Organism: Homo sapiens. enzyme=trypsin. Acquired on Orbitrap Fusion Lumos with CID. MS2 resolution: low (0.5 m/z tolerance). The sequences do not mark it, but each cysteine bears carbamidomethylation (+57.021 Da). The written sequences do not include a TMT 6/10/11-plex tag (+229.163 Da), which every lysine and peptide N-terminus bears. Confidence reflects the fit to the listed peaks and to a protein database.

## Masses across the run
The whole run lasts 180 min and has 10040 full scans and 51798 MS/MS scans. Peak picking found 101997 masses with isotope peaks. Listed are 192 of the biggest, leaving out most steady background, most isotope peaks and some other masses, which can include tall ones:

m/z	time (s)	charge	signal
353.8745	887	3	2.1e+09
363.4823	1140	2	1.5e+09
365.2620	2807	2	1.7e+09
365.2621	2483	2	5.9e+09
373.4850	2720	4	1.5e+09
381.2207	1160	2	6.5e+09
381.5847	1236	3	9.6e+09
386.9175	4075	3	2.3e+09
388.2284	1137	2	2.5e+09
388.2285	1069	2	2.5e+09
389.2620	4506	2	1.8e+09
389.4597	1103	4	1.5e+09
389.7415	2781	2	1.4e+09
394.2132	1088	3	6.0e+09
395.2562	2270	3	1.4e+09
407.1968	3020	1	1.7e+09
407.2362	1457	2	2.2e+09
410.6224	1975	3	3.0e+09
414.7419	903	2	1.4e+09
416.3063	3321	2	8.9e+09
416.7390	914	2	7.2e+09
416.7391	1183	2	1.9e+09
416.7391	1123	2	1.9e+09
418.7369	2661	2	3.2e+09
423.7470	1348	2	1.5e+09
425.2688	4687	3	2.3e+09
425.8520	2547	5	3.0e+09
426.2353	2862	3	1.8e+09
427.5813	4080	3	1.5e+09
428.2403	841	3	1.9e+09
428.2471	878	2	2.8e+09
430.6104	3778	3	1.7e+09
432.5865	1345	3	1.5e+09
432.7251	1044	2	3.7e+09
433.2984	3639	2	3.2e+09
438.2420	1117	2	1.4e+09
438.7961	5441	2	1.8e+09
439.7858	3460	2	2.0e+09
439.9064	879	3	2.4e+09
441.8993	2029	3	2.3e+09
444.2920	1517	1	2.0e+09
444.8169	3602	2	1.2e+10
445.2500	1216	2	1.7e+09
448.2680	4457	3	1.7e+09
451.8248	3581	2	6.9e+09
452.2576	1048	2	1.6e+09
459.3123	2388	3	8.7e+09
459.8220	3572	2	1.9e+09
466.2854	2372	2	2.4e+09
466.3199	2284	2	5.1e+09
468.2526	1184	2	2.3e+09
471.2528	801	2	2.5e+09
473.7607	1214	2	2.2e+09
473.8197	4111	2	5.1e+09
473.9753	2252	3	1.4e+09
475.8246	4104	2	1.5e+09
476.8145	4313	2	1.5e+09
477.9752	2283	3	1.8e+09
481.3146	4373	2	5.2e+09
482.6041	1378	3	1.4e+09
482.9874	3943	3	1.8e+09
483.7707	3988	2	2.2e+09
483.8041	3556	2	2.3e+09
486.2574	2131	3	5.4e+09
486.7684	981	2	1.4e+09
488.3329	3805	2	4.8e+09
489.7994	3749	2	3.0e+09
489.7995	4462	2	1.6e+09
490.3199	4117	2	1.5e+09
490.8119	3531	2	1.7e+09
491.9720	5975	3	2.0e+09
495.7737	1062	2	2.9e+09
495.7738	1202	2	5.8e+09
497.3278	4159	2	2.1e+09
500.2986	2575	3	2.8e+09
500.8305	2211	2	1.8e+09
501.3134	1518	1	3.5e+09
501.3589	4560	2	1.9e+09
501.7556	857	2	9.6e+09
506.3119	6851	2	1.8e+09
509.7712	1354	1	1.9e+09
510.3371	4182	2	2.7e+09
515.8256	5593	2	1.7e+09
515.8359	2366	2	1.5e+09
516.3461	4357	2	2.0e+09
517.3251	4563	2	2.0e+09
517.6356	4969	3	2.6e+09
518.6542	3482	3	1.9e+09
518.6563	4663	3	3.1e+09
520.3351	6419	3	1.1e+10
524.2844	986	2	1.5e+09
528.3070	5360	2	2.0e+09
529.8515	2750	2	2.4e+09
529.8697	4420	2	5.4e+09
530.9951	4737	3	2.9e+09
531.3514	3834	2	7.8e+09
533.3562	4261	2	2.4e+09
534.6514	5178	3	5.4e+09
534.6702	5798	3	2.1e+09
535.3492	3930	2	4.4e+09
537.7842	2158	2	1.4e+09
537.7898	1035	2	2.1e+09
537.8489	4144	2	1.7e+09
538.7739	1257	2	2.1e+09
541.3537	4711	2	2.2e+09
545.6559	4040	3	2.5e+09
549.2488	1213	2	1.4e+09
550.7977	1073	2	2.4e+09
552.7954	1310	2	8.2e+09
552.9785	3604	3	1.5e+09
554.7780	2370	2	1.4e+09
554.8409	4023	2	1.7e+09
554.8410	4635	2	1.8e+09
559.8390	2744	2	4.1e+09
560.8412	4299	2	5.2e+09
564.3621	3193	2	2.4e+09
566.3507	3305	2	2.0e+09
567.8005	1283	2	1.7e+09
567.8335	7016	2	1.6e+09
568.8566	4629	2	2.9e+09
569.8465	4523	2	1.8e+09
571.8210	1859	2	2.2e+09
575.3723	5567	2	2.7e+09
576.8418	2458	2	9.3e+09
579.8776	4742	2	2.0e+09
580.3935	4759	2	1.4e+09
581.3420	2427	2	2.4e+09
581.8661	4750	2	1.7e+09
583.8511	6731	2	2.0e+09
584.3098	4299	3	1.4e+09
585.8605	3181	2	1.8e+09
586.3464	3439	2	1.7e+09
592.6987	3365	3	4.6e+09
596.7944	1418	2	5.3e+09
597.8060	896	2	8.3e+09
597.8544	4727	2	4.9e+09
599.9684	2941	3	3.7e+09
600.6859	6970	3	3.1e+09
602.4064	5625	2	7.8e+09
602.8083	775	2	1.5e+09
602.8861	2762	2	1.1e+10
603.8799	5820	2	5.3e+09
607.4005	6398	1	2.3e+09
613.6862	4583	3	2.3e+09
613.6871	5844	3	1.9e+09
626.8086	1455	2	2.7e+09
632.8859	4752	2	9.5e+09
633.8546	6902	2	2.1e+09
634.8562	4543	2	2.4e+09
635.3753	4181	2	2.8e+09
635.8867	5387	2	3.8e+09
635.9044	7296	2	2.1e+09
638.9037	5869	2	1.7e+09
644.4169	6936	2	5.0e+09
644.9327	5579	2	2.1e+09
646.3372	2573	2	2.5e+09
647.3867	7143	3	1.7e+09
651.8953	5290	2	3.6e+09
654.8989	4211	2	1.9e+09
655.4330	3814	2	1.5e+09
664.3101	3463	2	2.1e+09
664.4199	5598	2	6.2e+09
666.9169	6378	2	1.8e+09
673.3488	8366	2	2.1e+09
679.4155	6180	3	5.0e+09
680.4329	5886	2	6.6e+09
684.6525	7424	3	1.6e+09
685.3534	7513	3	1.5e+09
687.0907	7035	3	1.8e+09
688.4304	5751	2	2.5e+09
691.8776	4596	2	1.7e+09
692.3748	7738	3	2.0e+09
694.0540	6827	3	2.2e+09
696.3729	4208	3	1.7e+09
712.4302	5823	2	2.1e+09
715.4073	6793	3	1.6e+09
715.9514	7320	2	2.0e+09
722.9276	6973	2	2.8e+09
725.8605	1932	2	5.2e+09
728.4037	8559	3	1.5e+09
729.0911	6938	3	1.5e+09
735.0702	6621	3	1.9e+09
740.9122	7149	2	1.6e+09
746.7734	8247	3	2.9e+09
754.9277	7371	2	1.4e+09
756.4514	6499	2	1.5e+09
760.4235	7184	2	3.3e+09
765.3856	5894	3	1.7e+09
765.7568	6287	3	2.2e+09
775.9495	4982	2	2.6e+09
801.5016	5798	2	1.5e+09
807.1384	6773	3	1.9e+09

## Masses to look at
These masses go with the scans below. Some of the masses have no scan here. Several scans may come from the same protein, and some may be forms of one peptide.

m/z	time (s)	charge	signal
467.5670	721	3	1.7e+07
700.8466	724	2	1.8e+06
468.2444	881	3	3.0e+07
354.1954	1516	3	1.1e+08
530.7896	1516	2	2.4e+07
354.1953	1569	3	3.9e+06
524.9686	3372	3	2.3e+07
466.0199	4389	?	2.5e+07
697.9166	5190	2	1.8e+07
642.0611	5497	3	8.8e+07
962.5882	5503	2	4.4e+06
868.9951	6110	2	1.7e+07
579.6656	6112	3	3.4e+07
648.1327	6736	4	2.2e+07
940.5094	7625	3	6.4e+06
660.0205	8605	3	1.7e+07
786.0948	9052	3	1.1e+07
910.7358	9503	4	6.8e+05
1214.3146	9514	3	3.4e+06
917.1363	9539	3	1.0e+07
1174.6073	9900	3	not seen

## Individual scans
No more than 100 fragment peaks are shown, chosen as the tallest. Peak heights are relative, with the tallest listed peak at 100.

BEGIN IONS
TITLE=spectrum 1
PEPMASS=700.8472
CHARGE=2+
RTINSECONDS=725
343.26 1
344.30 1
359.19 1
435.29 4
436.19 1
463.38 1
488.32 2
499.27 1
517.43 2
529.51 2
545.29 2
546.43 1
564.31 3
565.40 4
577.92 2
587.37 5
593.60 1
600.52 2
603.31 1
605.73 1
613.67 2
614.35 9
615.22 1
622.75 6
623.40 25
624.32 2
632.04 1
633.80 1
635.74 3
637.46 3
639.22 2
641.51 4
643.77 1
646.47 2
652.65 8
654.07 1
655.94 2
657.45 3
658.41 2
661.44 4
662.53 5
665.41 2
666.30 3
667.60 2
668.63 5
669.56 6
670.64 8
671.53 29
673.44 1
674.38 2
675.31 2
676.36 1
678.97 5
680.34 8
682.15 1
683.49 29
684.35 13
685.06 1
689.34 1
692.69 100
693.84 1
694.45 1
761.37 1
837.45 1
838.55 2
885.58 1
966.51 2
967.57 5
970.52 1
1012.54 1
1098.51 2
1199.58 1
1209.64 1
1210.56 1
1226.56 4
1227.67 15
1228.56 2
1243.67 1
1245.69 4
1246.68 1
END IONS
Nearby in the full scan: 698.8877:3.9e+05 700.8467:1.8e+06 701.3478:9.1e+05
Fragment annotation: precursor-NH3++ (692.69) | a4+ (680.34) | y3+ (435.29) | b8+ (1226.56) | y4+ (564.31) | y3+ iso1 (436.19)
Match: NAHREEMER
Reliability: probable
Source protein: Myosin phosphatase Rho-interacting protein (MPRIP, Q6WCQ1)

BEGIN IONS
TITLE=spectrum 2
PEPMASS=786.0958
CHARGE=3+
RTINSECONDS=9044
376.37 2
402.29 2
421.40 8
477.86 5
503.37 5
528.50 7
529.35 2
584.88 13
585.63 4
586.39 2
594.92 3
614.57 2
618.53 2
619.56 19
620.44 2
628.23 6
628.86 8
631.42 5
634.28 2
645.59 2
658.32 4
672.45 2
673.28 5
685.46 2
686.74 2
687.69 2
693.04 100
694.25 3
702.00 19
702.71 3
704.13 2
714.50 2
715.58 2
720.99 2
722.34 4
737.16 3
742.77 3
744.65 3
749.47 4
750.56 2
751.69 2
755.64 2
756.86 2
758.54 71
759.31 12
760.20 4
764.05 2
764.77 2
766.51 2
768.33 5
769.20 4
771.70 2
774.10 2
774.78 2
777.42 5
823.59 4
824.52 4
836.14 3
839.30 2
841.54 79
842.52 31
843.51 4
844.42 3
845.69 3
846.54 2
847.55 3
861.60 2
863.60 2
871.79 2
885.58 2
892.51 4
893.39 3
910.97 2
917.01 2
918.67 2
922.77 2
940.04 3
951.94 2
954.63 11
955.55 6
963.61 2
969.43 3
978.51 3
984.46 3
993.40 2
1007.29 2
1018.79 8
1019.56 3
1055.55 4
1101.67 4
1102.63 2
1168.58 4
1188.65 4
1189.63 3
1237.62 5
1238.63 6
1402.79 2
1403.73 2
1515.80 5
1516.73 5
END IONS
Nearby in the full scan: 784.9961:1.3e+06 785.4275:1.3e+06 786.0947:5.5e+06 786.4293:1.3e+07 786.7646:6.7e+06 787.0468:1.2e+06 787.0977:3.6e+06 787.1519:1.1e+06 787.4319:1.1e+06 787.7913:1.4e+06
Fragment annotation: b10-H2O++ (693.04) | y7+ (841.54) | b11++ (758.54) | y7+ iso1 (842.52) | b9-H2O++ (619.56) | b10++ (702.00) | b8++ (584.88) | y8+ (954.63) | y8+ iso1 (955.55) | y4+ (503.37) | b5+ (777.42) | y8++ (477.86) | b11+ (1515.80) | b11+ iso1 (1516.73) | y5+ (631.42) | y7-NH3+ (824.52) | b6+ (892.51) | y10+ (1188.65) | y9+ (1101.67) | y7-H2O+ (823.59) | b7+ (1055.55) | b8+ (1168.58) | y10+ iso1 (1189.63) | y10++ (594.92) | b6+ iso1 (893.39) | b10+ (1402.79) | y9+ iso1 (1102.63) | b10+ iso1 (1403.73)
Match: VTEAFDYLSFLPLQTVQR
Reliability: confident
Source protein: Fanconi anemia group I protein (FANCI, Q9NVI1)

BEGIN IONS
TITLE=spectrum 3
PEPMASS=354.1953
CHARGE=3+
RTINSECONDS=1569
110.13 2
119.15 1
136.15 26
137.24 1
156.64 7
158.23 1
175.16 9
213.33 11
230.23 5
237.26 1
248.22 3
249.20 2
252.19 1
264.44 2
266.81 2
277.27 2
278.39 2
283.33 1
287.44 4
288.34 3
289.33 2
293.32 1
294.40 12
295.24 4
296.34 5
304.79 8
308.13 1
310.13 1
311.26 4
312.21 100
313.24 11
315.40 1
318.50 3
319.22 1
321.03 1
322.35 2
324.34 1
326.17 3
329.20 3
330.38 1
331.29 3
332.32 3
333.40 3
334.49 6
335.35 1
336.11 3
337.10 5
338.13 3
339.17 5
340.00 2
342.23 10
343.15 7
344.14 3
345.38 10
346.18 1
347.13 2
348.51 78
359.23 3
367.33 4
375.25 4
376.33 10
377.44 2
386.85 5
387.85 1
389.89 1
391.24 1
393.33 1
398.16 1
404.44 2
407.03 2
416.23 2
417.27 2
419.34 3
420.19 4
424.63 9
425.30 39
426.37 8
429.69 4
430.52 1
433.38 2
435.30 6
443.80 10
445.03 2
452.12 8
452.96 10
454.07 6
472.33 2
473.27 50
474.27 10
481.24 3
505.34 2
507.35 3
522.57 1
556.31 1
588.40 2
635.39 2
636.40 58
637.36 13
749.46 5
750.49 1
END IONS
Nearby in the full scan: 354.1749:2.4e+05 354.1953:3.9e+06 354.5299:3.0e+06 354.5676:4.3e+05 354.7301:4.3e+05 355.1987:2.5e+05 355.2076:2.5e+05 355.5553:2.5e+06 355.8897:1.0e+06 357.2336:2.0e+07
Fragment annotation: y2+ (312.21) | precursor-H2O+++ (348.51) | b4+ (636.40) | y3+ (425.30) | Imm-Y (136.15) | b4+ iso1 (637.36) | y3++ (213.33) | b6++ (443.80) | y1+ (175.16) | y3+ iso1 (426.37) | b5+ (749.46) | Imm-H (110.13) | b5+ iso1 (750.49)
Match: YEGGIHR
Reliability: likely
Source protein: Peptide chain release factor 1, mitochondrial (MTRF1, O75570), if the peptide is right

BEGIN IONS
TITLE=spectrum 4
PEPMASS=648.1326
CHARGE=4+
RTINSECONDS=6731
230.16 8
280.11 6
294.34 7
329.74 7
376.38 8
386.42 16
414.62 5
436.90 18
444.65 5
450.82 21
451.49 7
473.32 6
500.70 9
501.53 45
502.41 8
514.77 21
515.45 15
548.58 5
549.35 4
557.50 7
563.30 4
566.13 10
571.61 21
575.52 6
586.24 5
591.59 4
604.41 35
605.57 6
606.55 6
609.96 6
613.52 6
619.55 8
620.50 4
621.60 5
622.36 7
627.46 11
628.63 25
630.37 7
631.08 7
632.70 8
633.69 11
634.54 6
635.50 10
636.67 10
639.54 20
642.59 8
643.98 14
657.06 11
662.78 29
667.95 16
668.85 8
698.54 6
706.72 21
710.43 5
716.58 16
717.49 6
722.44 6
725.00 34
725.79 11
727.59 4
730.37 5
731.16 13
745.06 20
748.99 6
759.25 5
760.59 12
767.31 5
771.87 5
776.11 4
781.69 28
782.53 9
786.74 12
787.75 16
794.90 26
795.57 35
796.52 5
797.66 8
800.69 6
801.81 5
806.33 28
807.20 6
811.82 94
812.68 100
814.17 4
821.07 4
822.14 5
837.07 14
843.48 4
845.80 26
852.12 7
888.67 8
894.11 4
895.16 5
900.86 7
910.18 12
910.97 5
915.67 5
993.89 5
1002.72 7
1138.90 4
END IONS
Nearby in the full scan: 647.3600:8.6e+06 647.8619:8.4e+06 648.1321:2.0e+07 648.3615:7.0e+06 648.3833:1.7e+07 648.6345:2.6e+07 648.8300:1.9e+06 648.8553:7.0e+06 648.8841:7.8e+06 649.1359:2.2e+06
Fragment annotation: y7++ (501.53) | y3+ (604.41) | y11++ (725.00) | y12++ (781.69) | b10++ (794.90) | y13++ (845.80) | b7++ (628.63) | b4++ (450.82) | b6++ (571.61) | b5++ (514.77) | y9++ (639.54) | b3++ (386.42) | y10++ (667.95) | precursor-H2O++++ (643.98) | y4+ (760.59) | y14++ (910.18) | b8++ (657.06) | y8++ (566.13) | y1+ (376.38) | y6+ (888.67) | y3+ iso1 (605.57) | b13++ (915.67)
Match: KALEQLNGFELAGRPMK
Reliability: confident
Source protein: Isoform 2 of RNA-binding protein 39 (RBM39, Q14498-2) (or a close relative)

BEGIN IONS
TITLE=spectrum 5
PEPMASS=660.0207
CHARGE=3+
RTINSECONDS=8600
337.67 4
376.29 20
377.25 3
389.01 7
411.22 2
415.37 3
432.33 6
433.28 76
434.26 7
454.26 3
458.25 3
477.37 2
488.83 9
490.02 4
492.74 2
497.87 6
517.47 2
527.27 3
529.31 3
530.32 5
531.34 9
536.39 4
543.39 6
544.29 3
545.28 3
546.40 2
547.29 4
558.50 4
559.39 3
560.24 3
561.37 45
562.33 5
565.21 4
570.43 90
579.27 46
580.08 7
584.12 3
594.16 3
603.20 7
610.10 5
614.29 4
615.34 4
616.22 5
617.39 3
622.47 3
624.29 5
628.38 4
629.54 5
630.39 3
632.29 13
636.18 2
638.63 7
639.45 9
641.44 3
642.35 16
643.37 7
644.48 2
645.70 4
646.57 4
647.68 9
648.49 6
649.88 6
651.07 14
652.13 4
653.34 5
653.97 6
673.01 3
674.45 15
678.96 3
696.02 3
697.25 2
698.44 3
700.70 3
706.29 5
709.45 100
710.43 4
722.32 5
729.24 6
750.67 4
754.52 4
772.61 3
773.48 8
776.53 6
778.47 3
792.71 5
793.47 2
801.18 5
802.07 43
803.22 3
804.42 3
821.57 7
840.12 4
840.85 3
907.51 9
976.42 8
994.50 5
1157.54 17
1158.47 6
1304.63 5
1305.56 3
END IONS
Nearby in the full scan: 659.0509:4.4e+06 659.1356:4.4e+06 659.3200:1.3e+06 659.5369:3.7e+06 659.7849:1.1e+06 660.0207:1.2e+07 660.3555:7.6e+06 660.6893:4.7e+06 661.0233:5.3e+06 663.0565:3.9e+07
Fragment annotation: b10++ (709.45) | b8-H2O++ (570.43) | y2+ (433.28) | b8++ (579.27) | y3+ (561.37) | b12++ (802.07) | y1+ (376.29) | b8+ (1157.54) | y4+ (674.45) | b7-H2O++ (488.83) | b6+ (907.51) | b7-H2O+ (976.42) | y5+ (821.57) | y2+ iso1 (434.26) | y3-H2O+ (543.39) | b8+ iso1 (1158.47) | b7+ (994.50) | y3+ iso1 (562.33) | b9+ (1304.63) | a3+ (530.32) | y1+ iso1 (377.25) | b9+ iso1 (1305.56)
Match: N[Deamidated]NVAFMSYFLQGK
Reliability: possible
Not ruled out: NN[Deamidated]VAFMSYFLQGK (unlikely)
The peaks do not settle the modification site.
Source protein: Coatomer subunit beta' (COPB2, P35606)

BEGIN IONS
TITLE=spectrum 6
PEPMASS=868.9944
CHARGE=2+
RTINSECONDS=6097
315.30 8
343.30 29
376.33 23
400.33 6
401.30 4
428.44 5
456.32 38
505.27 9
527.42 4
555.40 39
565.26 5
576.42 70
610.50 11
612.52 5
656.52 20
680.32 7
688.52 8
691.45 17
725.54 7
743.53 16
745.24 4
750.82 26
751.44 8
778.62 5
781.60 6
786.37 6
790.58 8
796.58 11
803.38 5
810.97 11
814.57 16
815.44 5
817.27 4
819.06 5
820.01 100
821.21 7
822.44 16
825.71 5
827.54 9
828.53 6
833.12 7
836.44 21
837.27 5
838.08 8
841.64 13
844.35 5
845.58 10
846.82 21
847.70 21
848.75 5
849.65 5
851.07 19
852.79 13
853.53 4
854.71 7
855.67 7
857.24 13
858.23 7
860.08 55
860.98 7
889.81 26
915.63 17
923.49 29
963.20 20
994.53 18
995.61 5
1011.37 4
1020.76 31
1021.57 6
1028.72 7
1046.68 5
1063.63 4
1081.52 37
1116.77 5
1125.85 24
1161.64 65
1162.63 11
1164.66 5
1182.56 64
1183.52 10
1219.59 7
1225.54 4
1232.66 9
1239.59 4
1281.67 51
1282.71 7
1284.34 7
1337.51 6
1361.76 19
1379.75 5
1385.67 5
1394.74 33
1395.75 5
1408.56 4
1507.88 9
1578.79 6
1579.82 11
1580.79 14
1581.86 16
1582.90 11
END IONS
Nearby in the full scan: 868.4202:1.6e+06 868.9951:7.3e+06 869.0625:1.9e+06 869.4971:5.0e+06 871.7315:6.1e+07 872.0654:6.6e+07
Fragment annotation: y3+ (576.42) | b9+ (1161.64) | y9+ (1182.56) | precursor-H2O++ (860.08) | y10+ (1281.67) | b3+ (555.40) | b2+ (456.32) | y8+ (1081.52) | y11+ (1394.74) | b1+ (343.30) | y6+ (923.49) | y1+ (376.33) | b4+ (656.52) | b11+ (1361.76) | y7+ (994.53) | y4+ (691.45) | b7+ (915.63) | b5+ (743.53) | y5+ (822.44) | b6+ (814.57) | b9+ iso1 (1162.63) | b6-H2O+ (796.58) | y9+ iso1 (1183.52) | b10+ (1232.66) | y2+ (505.27) | a1+ (315.30) | y10+ iso1 (1282.71) | b8-H2O+ (1028.72) | b5-H2O+ (725.54) | b8+ (1046.68) | y9-H2O+ (1164.66) | b6+ iso1 (815.44) | y11+ iso1 (1395.75) | y7+ iso1 (995.61) | a2+ (428.44) | y8-H2O+ (1063.63) | a3+ (527.42)
Match: LIVTSATMDAEK
Reliability: confident
Source protein: Pre-mRNA-splicing factor ATP-dependent RNA helicase PRP16 (DHX38, Q92620)

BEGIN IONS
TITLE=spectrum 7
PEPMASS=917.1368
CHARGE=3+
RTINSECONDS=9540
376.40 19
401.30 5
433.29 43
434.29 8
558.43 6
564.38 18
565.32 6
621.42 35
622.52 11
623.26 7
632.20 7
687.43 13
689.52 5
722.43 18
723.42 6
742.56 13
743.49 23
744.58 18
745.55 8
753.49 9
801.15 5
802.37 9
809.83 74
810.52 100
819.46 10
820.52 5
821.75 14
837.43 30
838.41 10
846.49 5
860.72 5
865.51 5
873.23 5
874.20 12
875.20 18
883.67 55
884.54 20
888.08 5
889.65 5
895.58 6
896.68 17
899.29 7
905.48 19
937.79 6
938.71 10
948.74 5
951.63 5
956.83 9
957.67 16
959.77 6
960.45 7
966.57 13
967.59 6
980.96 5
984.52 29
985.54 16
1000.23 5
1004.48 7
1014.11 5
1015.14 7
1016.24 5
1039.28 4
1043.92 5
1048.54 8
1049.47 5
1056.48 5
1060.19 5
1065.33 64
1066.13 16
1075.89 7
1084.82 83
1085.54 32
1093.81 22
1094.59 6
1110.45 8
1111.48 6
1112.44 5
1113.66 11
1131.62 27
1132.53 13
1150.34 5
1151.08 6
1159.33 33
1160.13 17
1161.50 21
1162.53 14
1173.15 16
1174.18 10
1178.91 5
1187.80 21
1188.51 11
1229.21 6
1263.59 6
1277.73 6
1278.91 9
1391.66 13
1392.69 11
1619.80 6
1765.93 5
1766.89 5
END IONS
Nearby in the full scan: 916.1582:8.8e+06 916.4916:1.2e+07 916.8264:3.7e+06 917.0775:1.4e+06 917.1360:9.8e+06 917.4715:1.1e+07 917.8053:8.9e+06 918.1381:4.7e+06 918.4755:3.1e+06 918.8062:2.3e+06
Fragment annotation: b17-H2O++ (1084.82) | b12++ (809.83) | b16++ (1065.33) | b13++ (883.67) | y2+ (433.29) | y4+ (621.42) | b18++ (1159.33) | y6+ (837.43) | y7+ (984.52) | y8+ (1131.62) | b17++ (1093.81) | b8+ (1161.50) | b19++ (1187.80) | y1+ (376.40) | y3+ (564.38) | y5+ (722.43) | y7+ iso1 (985.54) | b8+ iso1 (1162.53) | b10-H2O++ (687.43) | y8+ iso1 (1132.53) | b10+ (1391.66) | y8-H2O+ (1113.66) | b10+ iso1 (1392.69) | y4+ iso1 (622.52) | y6-H2O+ (819.46) | y6+ iso1 (838.41) | b14++ (956.83) | b5+ (802.37) | b11++ (753.49) | y2+ iso1 (434.29) | b7+ (1048.54) | y5+ iso1 (723.42) | y3+ iso1 (565.32) | b3+ (558.43) | b13+ iso1 (1766.89) | b4+ (689.52) | b13+ (1765.93) | b7+ iso1 (1049.47)
Match: SQIMLDMLTENLFFDTGMGK
Reliability: confident
Source protein: Sterile alpha motif domain-containing protein 9 (SAMD9, Q5K651)

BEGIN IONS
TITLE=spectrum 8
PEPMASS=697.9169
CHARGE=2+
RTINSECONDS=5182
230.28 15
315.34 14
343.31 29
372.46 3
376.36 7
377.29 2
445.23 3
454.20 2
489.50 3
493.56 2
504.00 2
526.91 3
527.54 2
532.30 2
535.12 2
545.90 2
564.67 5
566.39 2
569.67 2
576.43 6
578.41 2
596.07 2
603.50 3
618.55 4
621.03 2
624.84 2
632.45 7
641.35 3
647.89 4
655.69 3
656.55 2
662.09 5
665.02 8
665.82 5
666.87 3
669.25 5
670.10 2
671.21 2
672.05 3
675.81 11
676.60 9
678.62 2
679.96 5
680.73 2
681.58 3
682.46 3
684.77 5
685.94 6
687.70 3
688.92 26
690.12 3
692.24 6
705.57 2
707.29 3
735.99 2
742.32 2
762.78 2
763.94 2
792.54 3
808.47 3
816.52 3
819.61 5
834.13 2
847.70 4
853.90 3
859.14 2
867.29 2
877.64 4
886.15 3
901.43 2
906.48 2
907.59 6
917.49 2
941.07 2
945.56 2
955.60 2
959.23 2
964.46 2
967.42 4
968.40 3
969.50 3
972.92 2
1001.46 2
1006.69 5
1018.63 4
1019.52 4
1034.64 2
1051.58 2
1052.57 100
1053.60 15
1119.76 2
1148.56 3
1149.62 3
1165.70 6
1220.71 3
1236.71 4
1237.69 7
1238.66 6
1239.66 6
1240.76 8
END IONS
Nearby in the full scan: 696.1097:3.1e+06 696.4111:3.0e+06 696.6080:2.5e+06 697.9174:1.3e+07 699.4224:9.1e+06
Fragment annotation: y7+ (1052.57) | b1+ (343.31) | precursor-H2O++ (688.92) | y7+ iso1 (1053.60) | a1+ (315.34) | y1+ (376.36) | y3+ (576.43) | b5+ (819.61) | b7+ (1019.52) | b3+ (603.50) | y5+ (792.54) | y2+ (489.50) | y6+ (955.60) | y4+ (705.57) | y1+ iso1 (377.29) | y7-H2O+ (1034.64) | b6+ (906.48)
Match: IPYSESIK
Reliability: confident
Source protein: E3 ubiquitin-protein ligase UBR2 (UBR2, Q8IWV8)

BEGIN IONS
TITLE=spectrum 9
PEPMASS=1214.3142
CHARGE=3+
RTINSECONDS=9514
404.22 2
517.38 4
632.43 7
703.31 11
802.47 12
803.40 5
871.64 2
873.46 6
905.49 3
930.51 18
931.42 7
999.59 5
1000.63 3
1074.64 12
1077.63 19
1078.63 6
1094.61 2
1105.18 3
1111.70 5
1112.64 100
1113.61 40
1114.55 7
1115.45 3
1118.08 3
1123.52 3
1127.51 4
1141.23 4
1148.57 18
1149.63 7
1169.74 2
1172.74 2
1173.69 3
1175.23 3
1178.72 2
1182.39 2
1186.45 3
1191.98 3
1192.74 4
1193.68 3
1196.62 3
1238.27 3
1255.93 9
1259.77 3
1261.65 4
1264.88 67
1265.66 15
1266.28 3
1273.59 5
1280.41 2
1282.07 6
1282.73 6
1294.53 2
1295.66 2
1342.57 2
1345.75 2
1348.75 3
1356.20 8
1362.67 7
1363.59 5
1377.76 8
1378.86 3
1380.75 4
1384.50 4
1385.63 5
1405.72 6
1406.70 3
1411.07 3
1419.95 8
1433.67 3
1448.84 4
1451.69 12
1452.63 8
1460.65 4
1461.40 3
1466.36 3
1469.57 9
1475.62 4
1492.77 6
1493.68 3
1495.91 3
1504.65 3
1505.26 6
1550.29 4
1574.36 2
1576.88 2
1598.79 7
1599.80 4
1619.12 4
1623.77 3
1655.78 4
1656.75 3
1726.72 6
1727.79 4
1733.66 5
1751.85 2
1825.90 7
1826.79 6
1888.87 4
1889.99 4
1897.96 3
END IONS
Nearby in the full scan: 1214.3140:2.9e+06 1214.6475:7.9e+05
Fragment annotation: b9+ (1112.64) | y25++ (1264.88) | b9+ iso1 (1113.61) | y10+ (1077.63) | y11+ (1148.57) | y9+ (930.51) | b19++ (1074.64) | y7+ (802.47) | y6+ (703.31) | b28++ (1469.57) | y25-H2O++ (1255.93) | b25++ (1356.20) | b27++ (1419.95) | b12+ (1377.76) | y5+ (632.43) | y9+ iso1 (931.42) | y11+ iso1 (1149.63) | y8+ (873.46) | y10+ iso1 (1078.63) | y15+ (1492.77) | y14+ (1405.72) | b8+ (999.59) | y7+ iso1 (803.40) | y4+ (517.38) | b13+ (1448.84) | y12+ (1261.65) | y13+ (1348.75) | b20++ (1118.08) | y14+ iso1 (1406.70) | b8+ iso1 (1000.63) | y15+ iso1 (1493.68) | b12+ iso1 (1378.86) | y16+ (1623.77) | b14+ (1576.88) | b7+ (871.64) | b9-H2O+ (1094.61) | y3+ (404.22) | y17+ (1751.85)
Match: LAEGTGLQIPPAAQQALQMSGSLAFGAVADLQTR picked at isotope +1
Reliability: probable
Source protein: Isoform 2 of RNA-binding protein 39 (RBM39, Q14498-2)

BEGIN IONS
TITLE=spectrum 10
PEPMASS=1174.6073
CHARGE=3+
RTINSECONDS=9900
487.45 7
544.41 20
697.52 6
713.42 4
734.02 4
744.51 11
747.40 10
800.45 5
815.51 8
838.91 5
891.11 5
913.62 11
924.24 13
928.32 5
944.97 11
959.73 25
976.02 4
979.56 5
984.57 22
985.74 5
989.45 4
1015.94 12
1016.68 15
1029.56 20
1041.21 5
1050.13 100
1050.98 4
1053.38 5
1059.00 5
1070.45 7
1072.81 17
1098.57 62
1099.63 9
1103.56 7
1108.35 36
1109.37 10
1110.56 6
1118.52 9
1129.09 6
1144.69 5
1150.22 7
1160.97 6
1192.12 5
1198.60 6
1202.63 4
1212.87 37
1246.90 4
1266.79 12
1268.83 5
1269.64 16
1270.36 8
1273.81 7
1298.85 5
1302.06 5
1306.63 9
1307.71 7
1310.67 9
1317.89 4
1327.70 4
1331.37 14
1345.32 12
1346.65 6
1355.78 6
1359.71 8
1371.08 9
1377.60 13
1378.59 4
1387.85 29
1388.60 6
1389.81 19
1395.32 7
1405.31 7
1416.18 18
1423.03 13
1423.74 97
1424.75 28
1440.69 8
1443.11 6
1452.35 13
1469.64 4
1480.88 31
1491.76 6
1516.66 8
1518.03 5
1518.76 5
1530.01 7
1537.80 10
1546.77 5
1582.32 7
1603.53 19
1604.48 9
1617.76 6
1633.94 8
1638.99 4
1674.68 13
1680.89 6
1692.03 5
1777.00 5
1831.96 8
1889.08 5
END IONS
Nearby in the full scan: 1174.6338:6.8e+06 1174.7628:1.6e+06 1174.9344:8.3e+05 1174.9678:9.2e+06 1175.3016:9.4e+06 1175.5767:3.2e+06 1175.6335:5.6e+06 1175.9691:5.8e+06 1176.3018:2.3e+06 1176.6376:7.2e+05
Fragment annotation: b21++ (1108.35) | b26++ (1387.85) | b18++ (959.73) | y20++ (1029.56) | y15+ (1603.53) | b27++ (1416.18) | b20++ (1072.81) | b25++ (1331.37) | y16+ (1674.68) | y13+ (1377.60) | b17++ (924.24) | b19++ (1015.94) | b24++ (1266.79) | y7+ (747.40) | y26++ (1310.67) | y10+ (1118.52) | y15+ iso1 (1604.48) | y12+ (1306.63) | b29++ (1516.66) | y12+ iso1 (1307.71) | b15++ (838.91) | y19++ (979.56) | y13+ iso1 (1378.59) | y9+ (989.45) | b5+ (713.42)
Match: EAPADMGAHQGVAVLGIALIAMGEEIGAEMALR picked at isotope +1
Reliability: probable
Source protein: 26S proteasome non-ATPase regulatory subunit 2 (PSMD2, Q13200)

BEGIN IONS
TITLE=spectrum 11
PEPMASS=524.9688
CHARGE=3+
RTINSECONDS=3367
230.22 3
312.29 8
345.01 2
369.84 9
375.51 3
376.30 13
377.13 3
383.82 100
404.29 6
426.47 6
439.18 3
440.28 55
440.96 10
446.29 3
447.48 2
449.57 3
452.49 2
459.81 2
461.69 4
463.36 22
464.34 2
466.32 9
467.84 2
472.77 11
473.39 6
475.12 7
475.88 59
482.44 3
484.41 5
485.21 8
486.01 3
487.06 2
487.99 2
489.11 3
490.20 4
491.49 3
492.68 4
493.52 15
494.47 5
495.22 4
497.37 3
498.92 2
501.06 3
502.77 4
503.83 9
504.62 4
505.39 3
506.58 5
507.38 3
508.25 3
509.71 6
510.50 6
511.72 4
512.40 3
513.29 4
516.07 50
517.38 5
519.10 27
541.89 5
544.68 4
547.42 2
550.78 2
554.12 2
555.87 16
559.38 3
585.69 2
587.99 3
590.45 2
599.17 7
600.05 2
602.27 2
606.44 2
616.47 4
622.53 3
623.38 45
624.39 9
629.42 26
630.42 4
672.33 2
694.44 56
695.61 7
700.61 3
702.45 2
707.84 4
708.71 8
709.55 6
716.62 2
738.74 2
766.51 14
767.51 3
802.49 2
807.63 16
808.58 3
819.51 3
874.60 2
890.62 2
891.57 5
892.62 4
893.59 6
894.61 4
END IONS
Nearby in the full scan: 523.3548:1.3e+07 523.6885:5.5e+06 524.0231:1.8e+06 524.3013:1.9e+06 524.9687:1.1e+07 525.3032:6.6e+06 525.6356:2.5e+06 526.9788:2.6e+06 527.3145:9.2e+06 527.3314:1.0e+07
Fragment annotation: b5++ (383.82) | b7++ (475.88) | y4+ (694.44) | b6++ (440.28) | y3+ (623.38) | precursor-H2O+++ (519.10) | b4+ (629.42) | y2+ (463.36) | b8++ or y8-H2O++ (555.87) | y5+ (807.63) | b5+ (766.51) | y1+ (376.30) | y6++ (472.77) | y3+ iso1 (624.39) | y4+ iso1 (695.61) | b4+ iso1 (630.42) | b5+ iso1 (767.51) | y5+ iso1 (808.58) | y1+ iso1 (377.13) | y2+ iso1 (464.34)
Match: NTALHLACSK
Reliability: confident
Source protein: Serine/threonine-protein phosphatase 6 regulatory ankyrin repeat subunit A (ANKRD28, O15084) (or a close relative)

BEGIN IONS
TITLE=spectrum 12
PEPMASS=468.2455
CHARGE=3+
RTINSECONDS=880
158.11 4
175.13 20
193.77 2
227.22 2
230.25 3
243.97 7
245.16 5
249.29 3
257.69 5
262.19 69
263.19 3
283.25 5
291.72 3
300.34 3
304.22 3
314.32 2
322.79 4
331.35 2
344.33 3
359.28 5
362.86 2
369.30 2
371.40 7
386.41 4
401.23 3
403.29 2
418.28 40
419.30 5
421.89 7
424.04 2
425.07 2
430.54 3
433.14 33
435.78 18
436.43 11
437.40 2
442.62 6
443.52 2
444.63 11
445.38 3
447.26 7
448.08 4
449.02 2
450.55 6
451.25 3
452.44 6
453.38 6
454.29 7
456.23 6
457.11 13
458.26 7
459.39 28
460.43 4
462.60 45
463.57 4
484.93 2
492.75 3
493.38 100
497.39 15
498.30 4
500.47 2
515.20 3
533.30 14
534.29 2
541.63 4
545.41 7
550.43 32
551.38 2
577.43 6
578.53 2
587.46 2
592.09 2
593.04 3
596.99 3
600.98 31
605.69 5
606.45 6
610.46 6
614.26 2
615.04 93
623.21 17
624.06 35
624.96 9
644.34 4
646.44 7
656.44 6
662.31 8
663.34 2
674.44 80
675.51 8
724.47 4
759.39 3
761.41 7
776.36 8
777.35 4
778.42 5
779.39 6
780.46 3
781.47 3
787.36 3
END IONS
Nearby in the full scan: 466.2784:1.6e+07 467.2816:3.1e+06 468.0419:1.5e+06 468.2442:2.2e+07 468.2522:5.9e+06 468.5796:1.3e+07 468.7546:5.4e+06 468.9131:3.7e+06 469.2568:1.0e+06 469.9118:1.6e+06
Fragment annotation: b6++ (493.38) | b8++ (615.04) | precursor-H2O+++ (462.60) | y3+ (418.28) | b7++ (550.43) | y1+ (175.13) | b5++ (435.78) | b2-NH3+ (497.39) | y4+ (533.30) | y5+ (662.31) | y6+ (776.36) | y3+ iso1 (419.30) | y6+ iso1 (777.35) | b2-NH3+ iso1 (498.30) | y2+ (304.22) | y5+ iso1 (663.34) | y4+ iso1 (534.29)
Match: RQINEDNER
Reliability: confident
Source protein: Pre-mRNA-splicing factor ATP-dependent RNA helicase PRP16 (DHX38, Q92620)

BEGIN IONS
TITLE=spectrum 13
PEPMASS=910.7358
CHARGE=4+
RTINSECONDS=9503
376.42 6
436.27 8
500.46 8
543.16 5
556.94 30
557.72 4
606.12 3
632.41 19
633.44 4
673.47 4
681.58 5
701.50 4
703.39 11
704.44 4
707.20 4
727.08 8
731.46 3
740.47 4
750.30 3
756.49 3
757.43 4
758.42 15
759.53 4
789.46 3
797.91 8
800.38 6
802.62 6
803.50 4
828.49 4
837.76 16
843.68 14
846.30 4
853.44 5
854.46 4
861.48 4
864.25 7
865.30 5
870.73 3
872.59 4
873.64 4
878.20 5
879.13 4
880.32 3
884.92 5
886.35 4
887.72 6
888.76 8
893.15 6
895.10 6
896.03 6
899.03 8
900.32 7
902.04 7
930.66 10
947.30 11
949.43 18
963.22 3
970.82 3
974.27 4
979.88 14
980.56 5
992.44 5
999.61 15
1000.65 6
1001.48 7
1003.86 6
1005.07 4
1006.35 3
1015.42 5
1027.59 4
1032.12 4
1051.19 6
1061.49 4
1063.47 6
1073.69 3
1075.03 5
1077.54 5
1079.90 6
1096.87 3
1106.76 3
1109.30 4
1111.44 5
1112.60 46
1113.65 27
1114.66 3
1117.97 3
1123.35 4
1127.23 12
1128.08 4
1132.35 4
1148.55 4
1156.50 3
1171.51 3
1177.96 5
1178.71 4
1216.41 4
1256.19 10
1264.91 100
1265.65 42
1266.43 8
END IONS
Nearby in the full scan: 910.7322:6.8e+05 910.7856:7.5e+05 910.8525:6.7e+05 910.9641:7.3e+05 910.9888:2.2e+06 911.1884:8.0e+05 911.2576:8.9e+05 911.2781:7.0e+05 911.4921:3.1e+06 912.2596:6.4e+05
Fragment annotation: y25++ (1264.91) | b9+ (1112.60) | b9++ (556.94) | b9+ iso1 (1113.65) | y5+ (632.41) | b8+ (999.61) | b6+ (758.42) | y6+ (703.39) | y9+ (930.66) | b8++ (500.46) | b7++ (436.27) | b8+ iso1 (1000.65) | y10+ (1077.54) | y5+ iso1 (633.44) | y6+ iso1 (704.44) | b6-H2O+ (740.47) | b5+ (701.50) | y11+ (1148.55) | b6+ iso1 (759.53)
Match: LAEGTGLQIPPAAQQALQMSGSLAFGAVADLQTR
Reliability: probable
Source protein: Isoform 2 of RNA-binding protein 39 (RBM39, Q14498-2)

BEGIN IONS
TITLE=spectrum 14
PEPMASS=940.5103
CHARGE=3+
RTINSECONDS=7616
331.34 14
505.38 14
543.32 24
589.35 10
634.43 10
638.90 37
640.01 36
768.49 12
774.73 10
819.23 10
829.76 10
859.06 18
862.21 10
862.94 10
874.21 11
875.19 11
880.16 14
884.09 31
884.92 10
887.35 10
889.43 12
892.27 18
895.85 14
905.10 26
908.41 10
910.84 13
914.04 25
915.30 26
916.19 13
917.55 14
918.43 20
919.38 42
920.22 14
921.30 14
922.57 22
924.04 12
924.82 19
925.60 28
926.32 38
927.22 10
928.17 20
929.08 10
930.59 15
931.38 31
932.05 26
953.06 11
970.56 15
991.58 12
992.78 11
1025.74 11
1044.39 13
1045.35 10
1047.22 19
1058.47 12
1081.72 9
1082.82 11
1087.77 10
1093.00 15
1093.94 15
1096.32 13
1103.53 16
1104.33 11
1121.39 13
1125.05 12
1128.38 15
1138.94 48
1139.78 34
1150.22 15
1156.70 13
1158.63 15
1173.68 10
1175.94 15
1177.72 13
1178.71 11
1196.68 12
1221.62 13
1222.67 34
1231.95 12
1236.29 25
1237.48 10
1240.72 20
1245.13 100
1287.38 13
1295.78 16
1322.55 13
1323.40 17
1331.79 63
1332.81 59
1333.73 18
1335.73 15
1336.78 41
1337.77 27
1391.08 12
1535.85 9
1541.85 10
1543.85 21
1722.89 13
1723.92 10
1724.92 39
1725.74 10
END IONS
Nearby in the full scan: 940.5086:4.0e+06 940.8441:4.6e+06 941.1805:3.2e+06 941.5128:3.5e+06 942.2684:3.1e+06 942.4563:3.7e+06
Fragment annotation: y17++ (1245.13) | y15++ (1138.94) | y6++ (638.90) | b17++ (1222.67) | y11++ (925.60) | b14++ (915.30) | b3+ (543.32) | b12+ (1543.85) | b7+ (970.56) | b1+ (331.34) | y2+ (505.38) | b8+ (1156.70) | y5+ (1177.72) | y4+ (991.58) | y9++ (768.49) | y16++ (1196.68) | y13++ (1025.74) | y14++ (1082.82) | y5+ iso1 (1178.71) | y3+ (634.43) | y9+ (1535.85)
Match: TPDINSLWQSGDVWKEEK
Reliability: confident
Source protein: Sterile alpha motif domain-containing protein 9 (SAMD9, Q5K651)

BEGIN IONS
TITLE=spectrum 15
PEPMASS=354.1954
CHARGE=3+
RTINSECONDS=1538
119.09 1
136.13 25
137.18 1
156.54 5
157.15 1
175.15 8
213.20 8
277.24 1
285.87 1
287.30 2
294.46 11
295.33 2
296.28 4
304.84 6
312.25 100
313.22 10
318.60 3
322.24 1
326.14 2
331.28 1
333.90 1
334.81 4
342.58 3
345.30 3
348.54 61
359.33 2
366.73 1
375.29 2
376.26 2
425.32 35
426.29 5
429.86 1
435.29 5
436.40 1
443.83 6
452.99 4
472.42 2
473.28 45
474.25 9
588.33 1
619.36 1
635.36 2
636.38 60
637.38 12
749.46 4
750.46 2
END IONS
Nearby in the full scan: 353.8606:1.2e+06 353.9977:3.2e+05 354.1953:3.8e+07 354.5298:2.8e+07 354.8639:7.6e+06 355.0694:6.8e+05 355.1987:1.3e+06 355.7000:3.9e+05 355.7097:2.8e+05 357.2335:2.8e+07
Fragment annotation: y2+ (312.25) | precursor-H2O+++ (348.54) | b4+ (636.38) | y3+ (425.32) | Imm-Y (136.13) | b4+ iso1 (637.38) | y1+ (175.15) | y3++ (213.20) | b6++ (443.83) | y3+ iso1 (426.29) | y2++ (156.54) | y6++ (334.81) | b5+ (749.46) | b5++ (375.29) | b5+ iso1 (750.46)
Match: YEGGIHR
Reliability: probable
Source protein: Peptide chain release factor 1, mitochondrial (MTRF1, O75570)

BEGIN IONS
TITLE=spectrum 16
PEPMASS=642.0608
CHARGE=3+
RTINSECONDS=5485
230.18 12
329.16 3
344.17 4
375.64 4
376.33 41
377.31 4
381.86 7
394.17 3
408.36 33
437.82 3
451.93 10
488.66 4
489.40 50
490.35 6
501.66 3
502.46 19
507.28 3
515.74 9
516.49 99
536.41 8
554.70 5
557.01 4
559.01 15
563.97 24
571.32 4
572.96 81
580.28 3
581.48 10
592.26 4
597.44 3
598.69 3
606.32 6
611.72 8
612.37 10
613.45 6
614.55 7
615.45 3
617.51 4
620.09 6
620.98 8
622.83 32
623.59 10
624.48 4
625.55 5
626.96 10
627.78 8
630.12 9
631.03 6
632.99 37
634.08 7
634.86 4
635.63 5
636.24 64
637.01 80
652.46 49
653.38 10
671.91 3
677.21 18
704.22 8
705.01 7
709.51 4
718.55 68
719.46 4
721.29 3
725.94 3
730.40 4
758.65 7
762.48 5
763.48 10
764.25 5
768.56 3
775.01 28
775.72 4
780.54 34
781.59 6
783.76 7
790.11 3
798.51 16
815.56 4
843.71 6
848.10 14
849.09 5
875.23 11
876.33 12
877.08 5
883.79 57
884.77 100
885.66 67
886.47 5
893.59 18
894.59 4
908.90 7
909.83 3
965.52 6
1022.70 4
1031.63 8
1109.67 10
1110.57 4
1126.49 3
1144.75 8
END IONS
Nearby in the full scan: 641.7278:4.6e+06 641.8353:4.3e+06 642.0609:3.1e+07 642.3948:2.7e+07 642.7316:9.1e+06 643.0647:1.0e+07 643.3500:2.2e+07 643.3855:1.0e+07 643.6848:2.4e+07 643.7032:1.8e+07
Fragment annotation: b5++ (516.49) | b6++ (572.96) | b7++ (637.01) | b8++ (718.55) | precursor-H2O+++ (636.24) | y2+ (489.40) | y3+ (652.46) | y1+ (376.33) | y4+ (780.54) | b3++ (408.36) | b9++ (775.01) | b6-H2O++ (563.97) | y5+ (893.59) | y9++ or b3-NH3+ (798.51) | y7+ (1109.67) | b4++ (451.93) | y3+ iso1 (653.38) | y4-NH3+ (763.48) | b6+ (1144.75) | b5+ (1031.63) | y2+ iso1 (490.35) | y4+ iso1 (781.59) | y4-H2O+ (762.48) | y6+ (1022.70) | y5+ iso1 (894.59) | y1+ iso1 (377.31) | y7+ iso1 (1110.57) | b3+ (815.56)
Match: VKESEIQYLK
Reliability: confident
Source protein: Myosin phosphatase Rho-interacting protein (MPRIP, Q6WCQ1)

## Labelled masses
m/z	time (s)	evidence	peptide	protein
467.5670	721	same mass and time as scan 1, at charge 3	NAHREEMER	MPRIP
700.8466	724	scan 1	NAHREEMER	MPRIP
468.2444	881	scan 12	RQINEDNER	DHX38
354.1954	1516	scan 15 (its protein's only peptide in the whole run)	YEGGIHR	MTRF1 (rests on one peptide)
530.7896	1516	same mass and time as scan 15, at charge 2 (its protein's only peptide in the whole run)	YEGGIHR	MTRF1 (rests on one peptide)
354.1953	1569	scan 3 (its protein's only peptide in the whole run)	YEGGIHR (uncertain)	MTRF1, if the peptide is right (rests on one peptide)
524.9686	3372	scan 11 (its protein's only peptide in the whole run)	NTALHLACSK	ANKRD28 (or a close relative) (rests on one peptide)
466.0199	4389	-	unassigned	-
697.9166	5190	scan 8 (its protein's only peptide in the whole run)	IPYSESIK	UBR2 (rests on one peptide)
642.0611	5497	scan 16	VKESEIQYLK	MPRIP
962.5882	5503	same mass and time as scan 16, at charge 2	VKESEIQYLK	MPRIP
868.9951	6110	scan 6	LIVTSATMDAEK	DHX38
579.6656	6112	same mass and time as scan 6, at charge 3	LIVTSATMDAEK	DHX38
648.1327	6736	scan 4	KALEQLNGFELAGRPMK	RBM39 (or a close relative)
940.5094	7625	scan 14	TPDINSLWQSGDVWKEEK	SAMD9
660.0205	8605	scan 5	N[Deamidated]NVAFMSYFLQGK (site uncertain)	COPB2
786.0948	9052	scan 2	VTEAFDYLSFLPLQTVQR	FANCI
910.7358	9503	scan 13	LAEGTGLQIPPAAQQALQMSGSLAFGAVADLQTR	RBM39
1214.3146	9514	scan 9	LAEGTGLQIPPAAQQALQMSGSLAFGAVADLQTR picked at isotope +1	RBM39
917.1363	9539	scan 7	SQIMLDMLTENLFFDTGMGK	SAMD9
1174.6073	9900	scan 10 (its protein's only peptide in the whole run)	EAPADMGAHQGVAVLGIALIAMGEEIGAEMALR picked at isotope +1	PSMD2 (rests on one peptide)

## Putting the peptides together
- Scans 1 and 16: 2 peptides of Myosin phosphatase Rho-interacting protein (MPRIP, Q6WCQ1). These scans cover residues 777-785 and 908-917 of its 1025 residues.
- Scans 4, 9 and 13: 2 peptides of Isoform 2 of RNA-binding protein 39 (RBM39, Q14498-2). These scans cover residues 306-322 and 363-396 of its 524 residues. 1 of the peptides could also come from a close relative.
- Scans 6 and 12: 2 peptides of Pre-mRNA-splicing factor ATP-dependent RNA helicase PRP16 (DHX38, Q92620). These scans cover residues 368-376 and 680-691 of its 1227 residues.
- Scans 7 and 14: 2 peptides of Sterile alpha motif domain-containing protein 9 (SAMD9, Q5K651). These scans cover residues 1005-1024 and 1505-1522 of its 1589 residues.